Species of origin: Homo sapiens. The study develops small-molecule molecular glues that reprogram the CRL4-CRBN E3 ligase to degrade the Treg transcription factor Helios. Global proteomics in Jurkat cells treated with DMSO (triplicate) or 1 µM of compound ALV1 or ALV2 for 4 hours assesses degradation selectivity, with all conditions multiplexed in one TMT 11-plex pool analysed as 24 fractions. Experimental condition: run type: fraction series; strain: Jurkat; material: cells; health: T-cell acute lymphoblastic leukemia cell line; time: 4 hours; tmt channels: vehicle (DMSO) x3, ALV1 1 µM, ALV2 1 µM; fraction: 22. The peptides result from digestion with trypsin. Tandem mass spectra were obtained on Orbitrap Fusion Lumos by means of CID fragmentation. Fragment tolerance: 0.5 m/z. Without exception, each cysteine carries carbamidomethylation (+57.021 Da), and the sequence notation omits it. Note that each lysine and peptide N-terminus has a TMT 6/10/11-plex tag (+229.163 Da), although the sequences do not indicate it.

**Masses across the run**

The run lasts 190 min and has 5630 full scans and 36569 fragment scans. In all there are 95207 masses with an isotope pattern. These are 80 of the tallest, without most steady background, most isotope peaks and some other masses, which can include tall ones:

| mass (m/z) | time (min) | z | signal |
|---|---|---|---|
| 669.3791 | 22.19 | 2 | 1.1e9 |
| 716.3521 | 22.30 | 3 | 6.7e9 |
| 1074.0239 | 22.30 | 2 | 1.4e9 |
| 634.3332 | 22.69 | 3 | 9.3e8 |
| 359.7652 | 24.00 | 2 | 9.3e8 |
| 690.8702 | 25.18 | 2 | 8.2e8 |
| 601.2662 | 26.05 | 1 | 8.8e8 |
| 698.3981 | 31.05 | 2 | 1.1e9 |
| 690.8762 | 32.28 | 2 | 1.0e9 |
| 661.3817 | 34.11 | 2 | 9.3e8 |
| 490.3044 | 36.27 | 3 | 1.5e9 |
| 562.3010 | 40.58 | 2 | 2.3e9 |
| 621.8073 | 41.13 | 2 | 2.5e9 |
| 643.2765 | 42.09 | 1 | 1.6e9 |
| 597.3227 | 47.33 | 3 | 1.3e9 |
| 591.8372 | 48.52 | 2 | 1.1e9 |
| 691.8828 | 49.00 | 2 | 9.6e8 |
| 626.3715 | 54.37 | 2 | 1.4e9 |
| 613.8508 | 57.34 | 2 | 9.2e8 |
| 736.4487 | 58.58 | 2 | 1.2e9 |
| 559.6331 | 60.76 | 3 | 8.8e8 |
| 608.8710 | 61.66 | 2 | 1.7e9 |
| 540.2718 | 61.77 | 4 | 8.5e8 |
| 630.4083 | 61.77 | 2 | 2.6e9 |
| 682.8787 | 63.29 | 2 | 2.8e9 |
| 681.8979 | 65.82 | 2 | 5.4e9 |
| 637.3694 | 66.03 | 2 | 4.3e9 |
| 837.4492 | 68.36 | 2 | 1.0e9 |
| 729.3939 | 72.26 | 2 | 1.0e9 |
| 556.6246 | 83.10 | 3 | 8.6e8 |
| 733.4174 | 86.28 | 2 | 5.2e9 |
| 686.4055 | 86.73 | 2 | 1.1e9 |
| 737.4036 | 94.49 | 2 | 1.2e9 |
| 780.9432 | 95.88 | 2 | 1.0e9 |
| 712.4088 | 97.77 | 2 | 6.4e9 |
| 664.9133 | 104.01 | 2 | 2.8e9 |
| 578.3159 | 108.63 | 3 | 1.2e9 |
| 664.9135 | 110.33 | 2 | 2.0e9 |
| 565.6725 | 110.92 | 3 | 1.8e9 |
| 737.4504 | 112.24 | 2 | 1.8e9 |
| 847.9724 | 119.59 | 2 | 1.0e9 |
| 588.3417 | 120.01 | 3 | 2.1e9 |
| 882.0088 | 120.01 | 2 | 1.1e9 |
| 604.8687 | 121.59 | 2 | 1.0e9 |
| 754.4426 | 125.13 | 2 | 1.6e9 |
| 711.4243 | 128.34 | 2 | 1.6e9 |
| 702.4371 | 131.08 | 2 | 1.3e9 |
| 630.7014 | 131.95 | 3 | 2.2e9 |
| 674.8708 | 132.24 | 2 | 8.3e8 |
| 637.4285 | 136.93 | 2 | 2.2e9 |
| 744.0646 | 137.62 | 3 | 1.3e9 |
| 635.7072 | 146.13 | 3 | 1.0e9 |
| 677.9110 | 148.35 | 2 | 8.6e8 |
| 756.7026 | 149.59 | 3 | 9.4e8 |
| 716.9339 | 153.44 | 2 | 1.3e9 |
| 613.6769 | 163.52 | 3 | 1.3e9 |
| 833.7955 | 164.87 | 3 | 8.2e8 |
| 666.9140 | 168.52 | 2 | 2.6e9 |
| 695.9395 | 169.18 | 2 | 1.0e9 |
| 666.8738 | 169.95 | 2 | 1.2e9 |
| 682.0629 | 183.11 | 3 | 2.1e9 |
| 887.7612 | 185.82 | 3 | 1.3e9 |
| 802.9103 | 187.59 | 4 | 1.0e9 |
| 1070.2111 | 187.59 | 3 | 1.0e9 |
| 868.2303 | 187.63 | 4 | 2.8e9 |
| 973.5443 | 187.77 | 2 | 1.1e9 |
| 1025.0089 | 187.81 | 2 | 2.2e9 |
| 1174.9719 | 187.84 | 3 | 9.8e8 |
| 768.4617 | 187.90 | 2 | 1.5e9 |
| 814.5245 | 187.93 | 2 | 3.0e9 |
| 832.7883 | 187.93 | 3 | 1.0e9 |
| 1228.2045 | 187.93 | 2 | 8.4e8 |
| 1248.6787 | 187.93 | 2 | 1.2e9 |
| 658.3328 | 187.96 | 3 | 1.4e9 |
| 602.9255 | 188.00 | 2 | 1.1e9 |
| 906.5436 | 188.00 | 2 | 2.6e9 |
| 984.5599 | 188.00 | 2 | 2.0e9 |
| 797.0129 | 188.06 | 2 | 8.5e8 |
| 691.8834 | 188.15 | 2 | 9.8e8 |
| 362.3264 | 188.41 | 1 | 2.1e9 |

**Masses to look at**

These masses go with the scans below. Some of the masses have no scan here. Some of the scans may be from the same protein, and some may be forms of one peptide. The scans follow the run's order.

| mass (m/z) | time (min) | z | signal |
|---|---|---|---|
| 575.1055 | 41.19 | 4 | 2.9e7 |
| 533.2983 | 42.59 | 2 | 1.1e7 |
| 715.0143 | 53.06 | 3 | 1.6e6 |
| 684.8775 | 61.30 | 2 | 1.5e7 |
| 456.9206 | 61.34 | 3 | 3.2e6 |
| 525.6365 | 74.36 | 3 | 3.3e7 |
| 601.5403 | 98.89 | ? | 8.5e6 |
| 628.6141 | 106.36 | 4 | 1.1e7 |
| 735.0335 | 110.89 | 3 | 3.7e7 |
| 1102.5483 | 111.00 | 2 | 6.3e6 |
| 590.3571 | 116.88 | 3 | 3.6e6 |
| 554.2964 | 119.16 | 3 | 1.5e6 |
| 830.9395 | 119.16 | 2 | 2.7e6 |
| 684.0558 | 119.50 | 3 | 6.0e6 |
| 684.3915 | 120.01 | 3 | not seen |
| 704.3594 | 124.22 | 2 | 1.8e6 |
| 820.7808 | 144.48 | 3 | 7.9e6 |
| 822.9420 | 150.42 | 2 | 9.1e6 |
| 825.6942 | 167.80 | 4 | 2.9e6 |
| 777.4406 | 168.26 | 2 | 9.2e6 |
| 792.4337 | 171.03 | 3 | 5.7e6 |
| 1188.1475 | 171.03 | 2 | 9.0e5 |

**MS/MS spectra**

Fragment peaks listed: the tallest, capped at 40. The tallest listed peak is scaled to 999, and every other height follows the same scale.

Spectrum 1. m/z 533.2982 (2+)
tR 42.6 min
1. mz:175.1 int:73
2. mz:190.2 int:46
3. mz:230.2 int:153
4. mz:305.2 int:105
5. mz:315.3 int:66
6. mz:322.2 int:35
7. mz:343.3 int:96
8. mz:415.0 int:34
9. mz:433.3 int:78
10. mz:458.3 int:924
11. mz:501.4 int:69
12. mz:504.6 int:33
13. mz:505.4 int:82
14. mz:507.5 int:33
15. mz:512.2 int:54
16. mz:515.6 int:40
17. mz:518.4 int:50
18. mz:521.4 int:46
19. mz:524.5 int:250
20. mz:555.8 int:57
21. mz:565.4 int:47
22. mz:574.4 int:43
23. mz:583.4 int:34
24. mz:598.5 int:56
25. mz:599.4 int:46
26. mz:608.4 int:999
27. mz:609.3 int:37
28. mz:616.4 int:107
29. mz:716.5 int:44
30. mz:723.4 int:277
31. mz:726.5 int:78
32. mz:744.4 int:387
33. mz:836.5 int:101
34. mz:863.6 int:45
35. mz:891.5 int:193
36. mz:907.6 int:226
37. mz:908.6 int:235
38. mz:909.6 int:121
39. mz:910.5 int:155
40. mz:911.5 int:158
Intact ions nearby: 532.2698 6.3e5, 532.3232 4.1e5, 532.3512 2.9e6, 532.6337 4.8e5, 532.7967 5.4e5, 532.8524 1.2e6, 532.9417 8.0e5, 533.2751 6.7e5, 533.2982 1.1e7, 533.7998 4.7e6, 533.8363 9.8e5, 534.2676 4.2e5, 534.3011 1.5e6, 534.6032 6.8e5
Best match: IDASQFR [95%]
Fragment ions: 175.1 is y1, 315.3 is a1, 322.2 is y2, 343.3 is b1, 433.3 is y3-NH3, 458.3 is b2, 501.4 is a3, 524.5 is parent-H2O 2+, 598.5 is b4-H2O, 608.4 is y5, 609.3 is y5 isotope, 616.4 is b4, 716.5 is a5, 723.4 is y6, 726.5 is b5-H2O, 744.4 is b5, 863.6 is a6, 891.5 is b6

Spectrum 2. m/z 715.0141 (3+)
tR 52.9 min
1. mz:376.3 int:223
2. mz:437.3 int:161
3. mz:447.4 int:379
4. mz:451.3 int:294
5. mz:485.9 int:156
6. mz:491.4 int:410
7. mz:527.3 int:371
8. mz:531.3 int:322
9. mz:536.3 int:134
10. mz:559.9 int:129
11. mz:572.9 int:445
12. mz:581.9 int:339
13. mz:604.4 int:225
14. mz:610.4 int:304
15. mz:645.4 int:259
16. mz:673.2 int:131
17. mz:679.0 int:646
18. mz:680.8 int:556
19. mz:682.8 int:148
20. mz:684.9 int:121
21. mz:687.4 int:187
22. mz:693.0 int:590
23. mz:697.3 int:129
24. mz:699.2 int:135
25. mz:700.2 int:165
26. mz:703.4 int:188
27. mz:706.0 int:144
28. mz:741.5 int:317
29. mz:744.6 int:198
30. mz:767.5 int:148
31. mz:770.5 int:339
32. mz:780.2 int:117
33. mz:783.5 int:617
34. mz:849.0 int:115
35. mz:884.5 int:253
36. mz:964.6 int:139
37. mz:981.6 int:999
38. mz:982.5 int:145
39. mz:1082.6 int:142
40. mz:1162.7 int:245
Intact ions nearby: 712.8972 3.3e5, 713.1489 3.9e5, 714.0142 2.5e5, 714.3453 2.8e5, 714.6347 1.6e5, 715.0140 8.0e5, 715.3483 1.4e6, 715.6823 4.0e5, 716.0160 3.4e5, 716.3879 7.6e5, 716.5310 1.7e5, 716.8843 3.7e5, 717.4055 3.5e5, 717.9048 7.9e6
Best match: FINHCCTPNCYAK [99%]
Fragment ions: 376.3 is y1, 447.4 is y2, 451.3 is b5 2+, 491.4 is y6 2+, 531.3 is b6 2+, 572.9 is b7-H2O 2+, 581.9 is b7 2+, 604.4 is b3, 610.4 is y3, 687.4 is b9 2+, 741.5 is b4, 767.5 is b10 2+, 770.5 is y4, 849.0 is b11 2+, 964.6 is y6-NH3, 981.6 is y6, 982.5 is y6 isotope, 1082.6 is y7, 1162.7 is b7

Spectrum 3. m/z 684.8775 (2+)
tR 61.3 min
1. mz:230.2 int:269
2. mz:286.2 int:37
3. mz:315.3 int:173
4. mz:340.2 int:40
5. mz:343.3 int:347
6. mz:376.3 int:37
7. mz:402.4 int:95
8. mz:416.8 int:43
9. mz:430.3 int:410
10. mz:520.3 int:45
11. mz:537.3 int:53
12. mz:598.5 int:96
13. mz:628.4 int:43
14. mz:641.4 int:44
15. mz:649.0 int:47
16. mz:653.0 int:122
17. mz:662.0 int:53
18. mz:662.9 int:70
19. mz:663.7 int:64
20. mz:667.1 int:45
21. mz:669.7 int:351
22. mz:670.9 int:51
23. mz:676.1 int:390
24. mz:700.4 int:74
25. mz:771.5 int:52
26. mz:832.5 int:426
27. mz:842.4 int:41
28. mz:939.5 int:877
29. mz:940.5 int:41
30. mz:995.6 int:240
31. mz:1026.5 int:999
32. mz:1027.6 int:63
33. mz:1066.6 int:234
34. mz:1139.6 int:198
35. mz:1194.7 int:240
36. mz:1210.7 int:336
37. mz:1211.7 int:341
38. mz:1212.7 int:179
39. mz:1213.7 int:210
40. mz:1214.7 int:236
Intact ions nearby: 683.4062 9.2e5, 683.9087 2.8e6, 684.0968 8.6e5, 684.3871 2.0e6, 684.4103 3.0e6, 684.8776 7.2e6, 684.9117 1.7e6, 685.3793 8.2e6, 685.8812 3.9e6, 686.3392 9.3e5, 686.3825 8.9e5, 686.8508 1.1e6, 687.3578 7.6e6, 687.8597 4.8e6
Best match: LSPAAYYAQR [99%]
Fragment ions: 286.2 is y2-NH3, 315.3 is a1, 343.3 is b1, 402.4 is a2, 430.3 is b2, 520.3 is y4-NH3, 537.3 is y4, 598.5 is b4, 641.4 is a5, 676.1 is parent-H2O 2+, 700.4 is y5, 771.5 is y6, 832.5 is b6, 842.4 is y7, 939.5 is y8, 940.5 is y8 isotope, 995.6 is b7, 1026.5 is y9, 1027.6 is y9 isotope, 1066.6 is b8, 1194.7 is b9

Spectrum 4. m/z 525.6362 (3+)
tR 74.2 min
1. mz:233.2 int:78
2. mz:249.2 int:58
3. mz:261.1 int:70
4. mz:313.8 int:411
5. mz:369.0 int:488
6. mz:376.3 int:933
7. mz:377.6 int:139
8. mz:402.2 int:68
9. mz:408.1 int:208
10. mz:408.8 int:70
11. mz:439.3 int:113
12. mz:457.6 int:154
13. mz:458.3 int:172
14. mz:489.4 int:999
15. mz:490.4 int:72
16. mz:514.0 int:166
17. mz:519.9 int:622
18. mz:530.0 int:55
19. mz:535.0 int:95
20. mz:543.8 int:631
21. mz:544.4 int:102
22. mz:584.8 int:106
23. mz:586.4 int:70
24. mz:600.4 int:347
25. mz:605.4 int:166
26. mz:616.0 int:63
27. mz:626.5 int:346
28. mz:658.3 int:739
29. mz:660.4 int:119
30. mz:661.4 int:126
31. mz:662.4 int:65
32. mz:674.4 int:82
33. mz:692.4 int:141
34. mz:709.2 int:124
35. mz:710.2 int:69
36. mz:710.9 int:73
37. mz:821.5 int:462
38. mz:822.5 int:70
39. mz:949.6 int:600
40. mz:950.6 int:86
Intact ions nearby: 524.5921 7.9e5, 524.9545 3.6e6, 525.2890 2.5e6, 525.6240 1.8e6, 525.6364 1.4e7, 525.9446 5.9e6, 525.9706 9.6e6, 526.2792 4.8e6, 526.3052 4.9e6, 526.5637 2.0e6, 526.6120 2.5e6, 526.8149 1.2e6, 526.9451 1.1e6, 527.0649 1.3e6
Best match: DIFSEQHLK [99%]
Fragment ions: 313.8 is y3 2+, 376.3 is y1, 377.6 is y4 2+, 402.2 is b5-H2O 2+, 458.3 is b2, 489.4 is y2, 490.4 is y2 isotope, 519.9 is parent-H2O 3+, 535.0 is b7-H2O 2+, 543.8 is b7 2+, 600.4 is b8 2+, 605.4 is b3, 616.0 is y8 2+, 626.5 is y3, 674.4 is b4-H2O, 692.4 is b4, 821.5 is b5, 822.5 is b5 isotope, 949.6 is b6, 950.6 is b6 isotope

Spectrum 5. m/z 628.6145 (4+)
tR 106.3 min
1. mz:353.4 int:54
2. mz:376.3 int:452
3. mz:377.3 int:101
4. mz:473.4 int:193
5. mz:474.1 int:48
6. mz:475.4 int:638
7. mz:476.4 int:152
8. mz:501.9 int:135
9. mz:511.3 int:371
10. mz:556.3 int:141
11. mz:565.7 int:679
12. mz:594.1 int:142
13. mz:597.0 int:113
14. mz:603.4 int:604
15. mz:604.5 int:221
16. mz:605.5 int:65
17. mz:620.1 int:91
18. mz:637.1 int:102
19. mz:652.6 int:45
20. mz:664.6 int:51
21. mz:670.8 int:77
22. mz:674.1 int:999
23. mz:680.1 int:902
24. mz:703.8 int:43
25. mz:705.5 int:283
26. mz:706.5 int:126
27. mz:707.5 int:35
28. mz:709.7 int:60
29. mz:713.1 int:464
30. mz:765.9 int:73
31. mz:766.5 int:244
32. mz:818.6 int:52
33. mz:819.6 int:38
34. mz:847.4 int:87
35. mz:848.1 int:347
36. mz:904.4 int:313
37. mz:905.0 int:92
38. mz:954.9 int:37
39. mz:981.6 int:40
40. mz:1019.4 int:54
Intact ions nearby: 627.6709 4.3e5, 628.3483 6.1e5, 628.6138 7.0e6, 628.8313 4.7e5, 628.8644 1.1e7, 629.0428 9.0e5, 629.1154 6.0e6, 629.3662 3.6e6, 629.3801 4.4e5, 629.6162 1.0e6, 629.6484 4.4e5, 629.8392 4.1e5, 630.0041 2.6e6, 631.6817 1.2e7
Best match: TLLASTHVNHNIYITEVK [99%]
Fragment ions: 353.4 is y4 2+, 376.3 is y1, 377.3 is y1 isotope, 473.4 is b11 3+, 475.4 is y2, 476.4 is y2 isotope, 511.3 is b12 3+, 565.7 is b13 3+, 603.4 is b14 3+, 637.1 is b15 3+, 664.6 is y9-H2O 2+, 680.1 is b16 3+, 705.5 is y4, 706.5 is y4 isotope, 709.7 is b11 2+, 713.1 is b17 3+, 765.9 is b12 2+, 818.6 is y5, 847.4 is b13 2+, 904.4 is b14 2+, 954.9 is b15 2+, 981.6 is y6, 1019.4 is b16 2+

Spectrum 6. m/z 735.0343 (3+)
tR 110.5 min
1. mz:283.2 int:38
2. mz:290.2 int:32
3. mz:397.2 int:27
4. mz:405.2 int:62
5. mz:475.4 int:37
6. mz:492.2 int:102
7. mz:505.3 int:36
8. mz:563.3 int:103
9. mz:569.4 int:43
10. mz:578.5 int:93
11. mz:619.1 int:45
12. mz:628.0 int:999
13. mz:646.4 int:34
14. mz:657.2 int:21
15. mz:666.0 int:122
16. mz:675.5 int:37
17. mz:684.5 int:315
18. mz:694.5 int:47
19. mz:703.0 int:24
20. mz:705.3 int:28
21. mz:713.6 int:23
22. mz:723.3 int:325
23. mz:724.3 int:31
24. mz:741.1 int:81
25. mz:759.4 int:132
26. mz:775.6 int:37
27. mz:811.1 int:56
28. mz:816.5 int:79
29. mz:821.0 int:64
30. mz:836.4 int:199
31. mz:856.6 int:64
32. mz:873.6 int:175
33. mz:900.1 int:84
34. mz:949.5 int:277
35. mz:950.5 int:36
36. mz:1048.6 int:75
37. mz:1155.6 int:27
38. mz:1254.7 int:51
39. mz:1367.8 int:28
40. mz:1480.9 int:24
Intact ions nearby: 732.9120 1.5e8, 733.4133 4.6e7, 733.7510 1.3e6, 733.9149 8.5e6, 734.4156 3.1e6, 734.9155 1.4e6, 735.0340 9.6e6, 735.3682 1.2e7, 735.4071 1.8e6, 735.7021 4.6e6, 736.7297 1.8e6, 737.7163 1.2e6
Best match: ESEALGGPGQVLICASDDR [99%]
Fragment ions: 290.2 is y2, 405.2 is y3, 492.2 is y4, 505.3 is b9-H2O 2+, 563.3 is y5, 569.4 is b10-H2O 2+, 578.5 is b10 2+, 619.1 is b11-H2O 2+, 628.0 is b11 2+, 646.4 is b4, 666.0 is y12 2+, 675.5 is b12-H2O 2+, 684.5 is b12 2+, 694.5 is y13 2+, 705.3 is y6-H2O, 723.3 is y6, 724.3 is y6 isotope, 741.1 is b13 2+, 759.4 is b5, 816.5 is b6, 821.0 is b14 2+, 836.4 is y7, 873.6 is b7, 900.1 is b16 2+, 949.5 is y8, 950.5 is y8 isotope, 1048.6 is y9, 1155.6 is b10, 1254.7 is b11, 1367.8 is b12, 1480.9 is b13

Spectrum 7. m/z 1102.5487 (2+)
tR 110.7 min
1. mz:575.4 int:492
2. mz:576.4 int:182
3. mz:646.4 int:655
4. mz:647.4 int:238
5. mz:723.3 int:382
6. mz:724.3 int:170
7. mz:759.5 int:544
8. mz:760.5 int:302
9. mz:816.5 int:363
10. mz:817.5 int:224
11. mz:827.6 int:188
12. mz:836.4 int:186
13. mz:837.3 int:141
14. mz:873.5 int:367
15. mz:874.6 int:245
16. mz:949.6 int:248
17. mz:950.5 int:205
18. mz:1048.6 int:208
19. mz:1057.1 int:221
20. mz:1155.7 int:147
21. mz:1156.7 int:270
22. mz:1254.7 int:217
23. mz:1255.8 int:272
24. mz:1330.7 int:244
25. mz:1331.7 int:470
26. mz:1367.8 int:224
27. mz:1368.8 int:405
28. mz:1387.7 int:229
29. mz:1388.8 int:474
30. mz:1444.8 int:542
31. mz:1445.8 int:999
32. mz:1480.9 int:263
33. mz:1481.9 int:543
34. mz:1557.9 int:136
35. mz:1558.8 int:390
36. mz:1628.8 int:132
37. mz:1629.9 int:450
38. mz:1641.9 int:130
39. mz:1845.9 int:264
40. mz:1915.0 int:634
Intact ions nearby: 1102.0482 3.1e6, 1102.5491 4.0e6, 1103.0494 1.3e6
Best match: ESEALGGPGQVLICASDDR isolated at M+1 [95%]
Fragment ions: 575.4 is b3, 576.4 is b3 isotope, 646.4 is b4, 647.4 is b4 isotope, 723.3 is y6, 724.3 is y6 isotope, 759.5 is b5, 760.5 is b5 isotope, 816.5 is b6, 817.5 is b6 isotope, 836.4 is y7, 873.5 is b7, 874.6 is b7 isotope, 949.6 is y8, 1048.6 is y9, 1155.7 is b10, 1254.7 is b11, 1330.7 is y12, 1367.8 is b12, 1387.7 is y13, 1444.8 is y14, 1480.9 is b13, 1557.9 is y15, 1628.8 is y16

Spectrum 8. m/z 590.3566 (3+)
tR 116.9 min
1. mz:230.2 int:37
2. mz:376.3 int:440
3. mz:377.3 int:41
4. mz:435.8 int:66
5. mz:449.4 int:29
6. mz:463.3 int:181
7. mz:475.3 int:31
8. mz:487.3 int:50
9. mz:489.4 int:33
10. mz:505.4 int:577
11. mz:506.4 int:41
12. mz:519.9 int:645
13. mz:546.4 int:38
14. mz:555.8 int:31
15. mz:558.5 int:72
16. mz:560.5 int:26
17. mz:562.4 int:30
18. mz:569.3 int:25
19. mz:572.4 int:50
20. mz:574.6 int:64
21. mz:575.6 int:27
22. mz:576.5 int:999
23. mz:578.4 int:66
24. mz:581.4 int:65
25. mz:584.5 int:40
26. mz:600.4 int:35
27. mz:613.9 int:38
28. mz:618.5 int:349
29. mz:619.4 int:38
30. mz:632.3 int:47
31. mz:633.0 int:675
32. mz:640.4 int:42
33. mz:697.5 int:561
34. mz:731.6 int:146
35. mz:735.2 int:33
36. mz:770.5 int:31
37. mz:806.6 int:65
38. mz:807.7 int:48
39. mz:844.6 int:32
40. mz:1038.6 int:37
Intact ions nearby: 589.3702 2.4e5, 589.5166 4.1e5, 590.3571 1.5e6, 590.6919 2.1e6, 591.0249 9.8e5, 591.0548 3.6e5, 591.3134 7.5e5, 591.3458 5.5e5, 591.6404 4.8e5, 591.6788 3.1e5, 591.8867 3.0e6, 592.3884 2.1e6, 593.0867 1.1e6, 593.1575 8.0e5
Best match: GHETSALLILEK [99%]
Fragment ions: 376.3 is y1, 377.3 is y1 isotope, 463.3 is b7 2+, 487.3 is y2-H2O, 505.4 is y2, 506.4 is y2 isotope, 519.9 is b8 2+, 558.5 is y8 2+, 576.5 is b9 2+, 618.5 is y3, 619.4 is y3 isotope, 633.0 is b10 2+, 697.5 is b11 2+, 731.6 is y4, 844.6 is y5, 1038.6 is b8

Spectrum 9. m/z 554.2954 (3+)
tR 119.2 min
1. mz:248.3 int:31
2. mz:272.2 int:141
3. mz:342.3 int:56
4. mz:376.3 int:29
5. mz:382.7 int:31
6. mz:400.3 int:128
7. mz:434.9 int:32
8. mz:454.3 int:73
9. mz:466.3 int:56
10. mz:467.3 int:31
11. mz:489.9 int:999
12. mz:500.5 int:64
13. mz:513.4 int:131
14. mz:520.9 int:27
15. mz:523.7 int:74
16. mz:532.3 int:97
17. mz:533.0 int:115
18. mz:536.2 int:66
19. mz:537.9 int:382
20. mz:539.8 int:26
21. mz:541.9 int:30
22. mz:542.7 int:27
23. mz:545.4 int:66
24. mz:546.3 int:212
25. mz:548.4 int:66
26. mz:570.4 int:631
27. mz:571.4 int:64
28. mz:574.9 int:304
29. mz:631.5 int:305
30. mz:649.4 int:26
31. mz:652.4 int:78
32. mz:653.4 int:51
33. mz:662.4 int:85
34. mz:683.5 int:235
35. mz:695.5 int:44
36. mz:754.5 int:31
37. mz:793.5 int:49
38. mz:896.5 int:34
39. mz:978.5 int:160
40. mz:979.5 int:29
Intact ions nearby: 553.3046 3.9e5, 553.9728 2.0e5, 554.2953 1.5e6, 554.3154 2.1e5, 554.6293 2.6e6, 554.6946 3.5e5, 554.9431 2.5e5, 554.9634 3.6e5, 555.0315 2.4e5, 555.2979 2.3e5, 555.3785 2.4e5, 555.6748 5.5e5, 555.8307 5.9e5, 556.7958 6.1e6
Best match: DM[Oxidation]GLMNAIGLQPR [85%] or DMGLM[Oxidation]NAIGLQPR [10%]
Fragment ions for the first candidate: 272.2 is y2, 342.3 is y6 2+, 400.3 is y3, 434.9 is y8 2+, 454.3 is b6 2+, 489.9 is b7 2+, 500.5 is y9 2+, 513.4 is y4, 532.3 is b3-NH3, 546.3 is b8 2+, 570.4 is y5, 571.4 is y5 isotope, 574.9 is b9 2+, 631.5 is b10 2+, 662.4 is b4, 683.5 is y6, 695.5 is b11 2+, 754.5 is y7, 793.5 is b5, 978.5 is b7, 979.5 is b7 isotope

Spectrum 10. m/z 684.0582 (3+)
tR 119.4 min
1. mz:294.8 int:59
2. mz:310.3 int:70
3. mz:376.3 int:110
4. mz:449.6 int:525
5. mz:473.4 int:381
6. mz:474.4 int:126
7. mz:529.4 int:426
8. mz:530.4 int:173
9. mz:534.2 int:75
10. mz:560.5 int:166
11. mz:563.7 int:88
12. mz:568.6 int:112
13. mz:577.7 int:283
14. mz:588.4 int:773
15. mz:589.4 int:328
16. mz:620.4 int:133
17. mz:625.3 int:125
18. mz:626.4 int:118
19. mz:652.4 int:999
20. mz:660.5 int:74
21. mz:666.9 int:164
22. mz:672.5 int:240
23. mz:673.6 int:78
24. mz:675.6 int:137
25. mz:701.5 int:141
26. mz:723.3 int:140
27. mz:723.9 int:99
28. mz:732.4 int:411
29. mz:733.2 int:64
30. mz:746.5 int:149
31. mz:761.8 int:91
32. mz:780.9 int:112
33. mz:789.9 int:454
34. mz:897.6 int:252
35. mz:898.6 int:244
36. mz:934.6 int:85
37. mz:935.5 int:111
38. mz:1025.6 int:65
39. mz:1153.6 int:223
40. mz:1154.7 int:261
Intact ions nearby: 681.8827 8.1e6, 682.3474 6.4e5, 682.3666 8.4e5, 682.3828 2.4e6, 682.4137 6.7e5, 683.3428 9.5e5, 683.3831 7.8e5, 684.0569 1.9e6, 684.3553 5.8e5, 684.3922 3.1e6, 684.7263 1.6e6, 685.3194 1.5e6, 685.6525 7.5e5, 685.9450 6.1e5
Best match: SVLPPDGNGSPVLPDK [90%]
Fragment ions: 294.8 is y3 2+, 376.3 is y1, 449.6 is y6 2+, 529.4 is b3, 530.4 is b3 isotope, 534.2 is b9 2+, 588.4 is y3, 589.4 is y3 isotope, 675.6 is b12 2+, 701.5 is y4, 732.4 is b13 2+, 761.8 is y13 2+, 897.6 is y6, 1153.6 is b10

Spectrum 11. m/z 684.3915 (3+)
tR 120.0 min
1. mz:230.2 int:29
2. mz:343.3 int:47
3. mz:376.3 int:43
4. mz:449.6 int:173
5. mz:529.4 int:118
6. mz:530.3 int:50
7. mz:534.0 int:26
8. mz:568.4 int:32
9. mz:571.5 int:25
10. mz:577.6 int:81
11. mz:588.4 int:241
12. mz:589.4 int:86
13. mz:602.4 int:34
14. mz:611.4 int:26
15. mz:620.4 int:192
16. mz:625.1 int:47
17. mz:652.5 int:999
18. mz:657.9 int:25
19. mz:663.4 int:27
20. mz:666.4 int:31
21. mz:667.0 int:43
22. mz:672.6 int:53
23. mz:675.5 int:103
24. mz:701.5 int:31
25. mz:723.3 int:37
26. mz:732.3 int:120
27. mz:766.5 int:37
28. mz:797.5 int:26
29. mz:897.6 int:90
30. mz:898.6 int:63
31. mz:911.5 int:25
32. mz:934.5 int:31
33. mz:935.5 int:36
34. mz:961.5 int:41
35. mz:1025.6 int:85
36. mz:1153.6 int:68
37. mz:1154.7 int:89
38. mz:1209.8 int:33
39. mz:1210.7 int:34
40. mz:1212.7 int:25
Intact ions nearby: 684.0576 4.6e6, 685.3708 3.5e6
Best match: SVLPPDGNGSPVLPDK isolated at M+1 [90%]
Fragment ions: 376.3 is y1, 449.6 is y6 2+, 529.4 is b3, 530.3 is b3 isotope, 534.0 is b9 2+, 568.4 is b10-H2O 2+, 577.6 is b10 2+, 588.4 is y3, 589.4 is y3 isotope, 666.4 is b12-H2O 2+, 675.5 is b12 2+, 701.5 is y4, 732.3 is b13 2+, 897.6 is y6, 898.6 is y6 isotope, 1153.6 is b10, 1212.7 is y10

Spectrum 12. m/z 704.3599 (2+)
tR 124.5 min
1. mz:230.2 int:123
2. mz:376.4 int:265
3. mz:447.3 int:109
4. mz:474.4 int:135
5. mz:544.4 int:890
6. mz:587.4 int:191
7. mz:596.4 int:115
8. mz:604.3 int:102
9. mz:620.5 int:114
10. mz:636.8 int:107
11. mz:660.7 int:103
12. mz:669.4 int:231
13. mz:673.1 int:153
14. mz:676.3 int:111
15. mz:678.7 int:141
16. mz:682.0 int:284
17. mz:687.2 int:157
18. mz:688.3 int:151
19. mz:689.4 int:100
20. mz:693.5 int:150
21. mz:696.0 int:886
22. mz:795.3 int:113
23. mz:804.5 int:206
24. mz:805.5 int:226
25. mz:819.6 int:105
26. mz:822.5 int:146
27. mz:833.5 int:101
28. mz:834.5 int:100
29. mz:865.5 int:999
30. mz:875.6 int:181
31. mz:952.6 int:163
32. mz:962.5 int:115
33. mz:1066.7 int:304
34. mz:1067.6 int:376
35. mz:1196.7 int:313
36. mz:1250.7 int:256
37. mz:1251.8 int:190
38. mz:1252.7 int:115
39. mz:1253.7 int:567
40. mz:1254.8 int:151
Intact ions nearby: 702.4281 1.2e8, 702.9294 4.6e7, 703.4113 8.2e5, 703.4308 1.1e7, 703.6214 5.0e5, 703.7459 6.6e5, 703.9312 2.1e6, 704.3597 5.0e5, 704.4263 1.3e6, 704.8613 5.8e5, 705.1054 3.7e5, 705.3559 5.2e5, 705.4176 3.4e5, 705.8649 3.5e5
Best match: LNYAIFDEGH [35%] or other [65%]
Fragment ions: 604.3 is y5, 620.5 is b3, 804.5 is b5, 1066.7 is b7

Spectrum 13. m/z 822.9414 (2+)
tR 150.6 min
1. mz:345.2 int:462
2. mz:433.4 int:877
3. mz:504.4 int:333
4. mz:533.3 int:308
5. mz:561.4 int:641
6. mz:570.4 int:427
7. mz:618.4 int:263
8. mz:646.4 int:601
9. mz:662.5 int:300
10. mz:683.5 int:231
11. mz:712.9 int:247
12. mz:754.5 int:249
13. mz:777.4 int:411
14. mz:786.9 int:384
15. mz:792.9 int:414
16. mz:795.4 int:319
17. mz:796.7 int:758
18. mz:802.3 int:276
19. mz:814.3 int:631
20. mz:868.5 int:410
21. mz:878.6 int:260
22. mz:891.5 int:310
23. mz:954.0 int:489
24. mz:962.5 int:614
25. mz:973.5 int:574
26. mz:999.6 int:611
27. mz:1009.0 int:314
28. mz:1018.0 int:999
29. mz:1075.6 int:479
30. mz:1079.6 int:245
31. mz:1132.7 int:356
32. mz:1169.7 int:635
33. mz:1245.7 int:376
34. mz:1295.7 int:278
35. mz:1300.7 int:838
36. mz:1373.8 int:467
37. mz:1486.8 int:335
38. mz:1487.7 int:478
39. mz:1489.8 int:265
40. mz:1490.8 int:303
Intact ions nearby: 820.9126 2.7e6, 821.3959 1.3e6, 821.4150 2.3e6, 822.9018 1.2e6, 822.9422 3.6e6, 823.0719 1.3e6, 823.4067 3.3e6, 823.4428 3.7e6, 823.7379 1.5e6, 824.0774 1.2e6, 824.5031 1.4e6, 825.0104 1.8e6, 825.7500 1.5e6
Relative to scan 9, this peptide measures about 16.00 Da lighter. Recurring here: that scan's y5, y6 and y7. Shifted by that mass: that scan's b4 to 646.4, b5 to 777.4, b7 to 962.5.
Best match: DMGLMNAIGLQPR [99%]
Fragment ions: 345.2 is b1, 533.3 is b3, 570.4 is y5, 618.4 is a4, 646.4 is b4, 683.5 is y6, 754.5 is y7, 777.4 is b5, 814.3 is parent-H2O 2+, 868.5 is y8, 891.5 is b6, 962.5 is b7, 999.6 is y9, 1075.6 is b8, 1132.7 is b9, 1169.7 is y11, 1245.7 is b10, 1300.7 is y12, 1373.8 is b11

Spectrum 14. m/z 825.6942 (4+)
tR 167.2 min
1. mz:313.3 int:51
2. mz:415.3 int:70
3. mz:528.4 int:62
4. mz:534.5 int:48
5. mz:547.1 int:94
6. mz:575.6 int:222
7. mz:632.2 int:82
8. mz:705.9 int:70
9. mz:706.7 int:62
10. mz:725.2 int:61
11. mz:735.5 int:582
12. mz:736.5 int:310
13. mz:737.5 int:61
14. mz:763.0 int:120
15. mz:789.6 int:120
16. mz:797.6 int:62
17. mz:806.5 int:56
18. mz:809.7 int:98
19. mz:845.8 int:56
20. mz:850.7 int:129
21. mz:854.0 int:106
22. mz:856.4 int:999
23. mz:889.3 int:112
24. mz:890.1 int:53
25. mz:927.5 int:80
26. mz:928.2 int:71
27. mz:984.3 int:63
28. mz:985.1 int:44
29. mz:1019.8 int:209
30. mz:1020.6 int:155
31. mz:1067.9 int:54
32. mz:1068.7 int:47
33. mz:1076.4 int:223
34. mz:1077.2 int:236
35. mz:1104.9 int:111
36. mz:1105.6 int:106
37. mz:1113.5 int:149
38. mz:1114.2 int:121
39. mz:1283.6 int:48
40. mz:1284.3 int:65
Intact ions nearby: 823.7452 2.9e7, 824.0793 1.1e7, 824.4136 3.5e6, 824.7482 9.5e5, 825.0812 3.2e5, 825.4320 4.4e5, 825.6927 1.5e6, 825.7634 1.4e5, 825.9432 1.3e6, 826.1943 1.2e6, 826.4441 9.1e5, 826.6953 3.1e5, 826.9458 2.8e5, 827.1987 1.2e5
Best match: CHNPSLEVEDLSLENAIGKPFDK [90%]
Fragment ions: 534.5 is b7 2+, 547.1 is y5 2+, 575.6 is y6 2+, 632.2 is y7 2+, 705.9 is b10 2+, 735.5 is y4, 736.5 is y4 isotope, 845.8 is y11 2+, 889.3 is y12 2+, 984.3 is b15 2+, 1019.8 is b16 2+, 1067.9 is y15 2+, 1076.4 is b17 2+, 1104.9 is b18 2+

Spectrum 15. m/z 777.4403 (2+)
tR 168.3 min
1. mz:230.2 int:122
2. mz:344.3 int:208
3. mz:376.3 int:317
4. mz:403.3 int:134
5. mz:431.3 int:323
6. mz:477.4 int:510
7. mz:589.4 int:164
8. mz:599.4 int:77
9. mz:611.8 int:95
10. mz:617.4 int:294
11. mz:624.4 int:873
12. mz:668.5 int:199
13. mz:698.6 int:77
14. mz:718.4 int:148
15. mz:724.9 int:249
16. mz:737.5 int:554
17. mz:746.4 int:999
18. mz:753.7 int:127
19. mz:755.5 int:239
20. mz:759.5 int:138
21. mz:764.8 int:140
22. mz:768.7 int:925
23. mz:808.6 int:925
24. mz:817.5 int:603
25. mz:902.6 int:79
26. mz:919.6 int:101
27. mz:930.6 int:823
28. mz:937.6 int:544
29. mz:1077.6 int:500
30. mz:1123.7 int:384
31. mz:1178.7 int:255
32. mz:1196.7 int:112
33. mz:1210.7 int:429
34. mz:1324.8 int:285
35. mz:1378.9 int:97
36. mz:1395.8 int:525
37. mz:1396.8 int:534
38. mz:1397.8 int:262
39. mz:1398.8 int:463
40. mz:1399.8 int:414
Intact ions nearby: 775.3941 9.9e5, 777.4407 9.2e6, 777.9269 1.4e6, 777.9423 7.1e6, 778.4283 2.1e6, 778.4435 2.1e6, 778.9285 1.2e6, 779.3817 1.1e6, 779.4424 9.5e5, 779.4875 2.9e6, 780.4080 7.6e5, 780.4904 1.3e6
Best match: NSWEALFTK [99%]
Fragment ions: 344.3 is b1, 376.3 is y1, 403.3 is a2, 431.3 is b2, 477.4 is y2, 589.4 is a3, 599.4 is b3-H2O, 617.4 is b3, 624.4 is y3, 718.4 is a4, 737.5 is y4, 746.4 is b4, 768.7 is parent-H2O 2+, 808.6 is y5, 817.5 is b5, 902.6 is a6, 919.6 is y6-H2O, 930.6 is b6, 937.6 is y6, 1077.6 is b7, 1123.7 is y7, 1178.7 is b8, 1210.7 is y8

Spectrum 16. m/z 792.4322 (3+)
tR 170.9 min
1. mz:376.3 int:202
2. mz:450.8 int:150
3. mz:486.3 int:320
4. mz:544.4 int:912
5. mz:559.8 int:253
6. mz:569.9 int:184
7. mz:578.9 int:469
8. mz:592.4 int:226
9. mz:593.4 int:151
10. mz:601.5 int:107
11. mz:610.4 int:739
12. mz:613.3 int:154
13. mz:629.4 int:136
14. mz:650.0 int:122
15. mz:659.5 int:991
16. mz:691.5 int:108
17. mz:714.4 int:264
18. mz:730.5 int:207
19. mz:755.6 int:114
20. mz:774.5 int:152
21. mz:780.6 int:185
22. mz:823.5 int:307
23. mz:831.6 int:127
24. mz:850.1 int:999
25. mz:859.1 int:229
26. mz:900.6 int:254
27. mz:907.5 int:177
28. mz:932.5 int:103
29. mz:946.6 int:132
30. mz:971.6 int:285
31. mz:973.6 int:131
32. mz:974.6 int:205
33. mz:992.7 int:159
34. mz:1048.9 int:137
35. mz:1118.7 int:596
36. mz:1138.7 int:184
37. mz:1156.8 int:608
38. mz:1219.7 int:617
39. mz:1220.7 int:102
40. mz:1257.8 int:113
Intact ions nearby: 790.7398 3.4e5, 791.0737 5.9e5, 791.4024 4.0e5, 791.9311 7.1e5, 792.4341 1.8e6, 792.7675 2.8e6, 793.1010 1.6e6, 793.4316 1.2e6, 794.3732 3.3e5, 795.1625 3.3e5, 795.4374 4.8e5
Best match: DISNGALAFTPLDTADPAK [99%]
Fragment ions: 376.3 is y1, 450.8 is b7 2+, 486.3 is b8 2+, 544.4 is y3, 559.8 is b9 2+, 569.9 is y9-H2O 2+, 578.9 is y9 2+, 601.5 is b10-H2O 2+, 610.4 is b10 2+, 629.4 is y10 2+, 650.0 is b11-H2O 2+, 659.5 is y4 or b4, 730.5 is y5, 823.5 is b14 2+, 831.6 is y6, 850.1 is b15-H2O 2+ or y15-H2O 2+, 859.1 is y15 2+ or b15 2+, 900.6 is b7, 946.6 is y7, 971.6 is b8, 1118.7 is b9, 1138.7 is y9-H2O, 1156.8 is y9, 1219.7 is b10, 1220.7 is b10 isotope, 1257.8 is y10

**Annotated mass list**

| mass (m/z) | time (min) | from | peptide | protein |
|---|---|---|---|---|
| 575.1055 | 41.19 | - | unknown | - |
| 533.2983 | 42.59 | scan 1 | IDASQFR | TBC1D9B |
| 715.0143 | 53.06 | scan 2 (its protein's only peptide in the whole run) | FINHCCTPNCYAK | SETD1A (rests on one peptide) |
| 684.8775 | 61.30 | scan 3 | LSPAAYYAQR | AMBRA1 |
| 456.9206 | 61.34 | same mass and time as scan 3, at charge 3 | LSPAAYYAQR | AMBRA1 |
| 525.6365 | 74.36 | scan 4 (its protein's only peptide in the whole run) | DIFSEQHLK | THAP12 (rests on one peptide) |
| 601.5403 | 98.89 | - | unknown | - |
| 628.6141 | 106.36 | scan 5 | TLLASTHVNHNIYITEVK | AMBRA1 |
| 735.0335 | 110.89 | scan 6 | ESEALGGPGQVLICASDDR | ERCC4 |
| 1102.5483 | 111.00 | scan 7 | ESEALGGPGQVLICASDDR isolated at M+1 | ERCC4 |
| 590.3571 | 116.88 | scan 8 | GHETSALLILEK | ANKRD28 |
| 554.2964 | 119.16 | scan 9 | DM[Oxidation]GLMNAIGLQPR (site uncertain) | AMBRA1 |
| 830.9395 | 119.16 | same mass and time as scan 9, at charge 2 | DM[Oxidation]GLMNAIGLQPR (site uncertain) | AMBRA1 |
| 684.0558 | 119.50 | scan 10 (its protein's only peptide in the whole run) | SVLPPDGNGSPVLPDK | ARL6IP6 (rests on one peptide) |
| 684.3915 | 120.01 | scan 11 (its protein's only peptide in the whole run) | SVLPPDGNGSPVLPDK isolated at M+1 | ARL6IP6 (rests on one peptide) |
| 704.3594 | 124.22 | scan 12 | LNYAIFDEGH (only a guess) | SMARCAD1, if the peptide is right |
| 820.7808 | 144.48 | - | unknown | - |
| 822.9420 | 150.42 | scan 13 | DMGLMNAIGLQPR | AMBRA1 |
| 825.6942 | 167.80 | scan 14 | CHNPSLEVEDLSLENAIGKPFDK | ERCC4 |
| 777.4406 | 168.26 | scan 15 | NSWEALFTK | SMARCAD1 |
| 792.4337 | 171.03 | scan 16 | DISNGALAFTPLDTADPAK | ABL1 (or a close relative) |
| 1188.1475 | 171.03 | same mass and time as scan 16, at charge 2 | DISNGALAFTPLDTADPAK | ABL1 (or a close relative) |

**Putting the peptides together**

- Scans 3, 5, 9 and 13: 3 peptides of Activating molecule in BECN1-regulated autophagy protein 1 (AMBRA1, Q9C0C7). These scans cover residues 66-83, 721-730 and 1081-1093 of its 1298 residues.
- Scans 6, 7 and 14: 2 peptides of DNA repair endonuclease XPF (ERCC4, Q92889). These scans cover residues 242-264 and 397-415 of its 916 residues.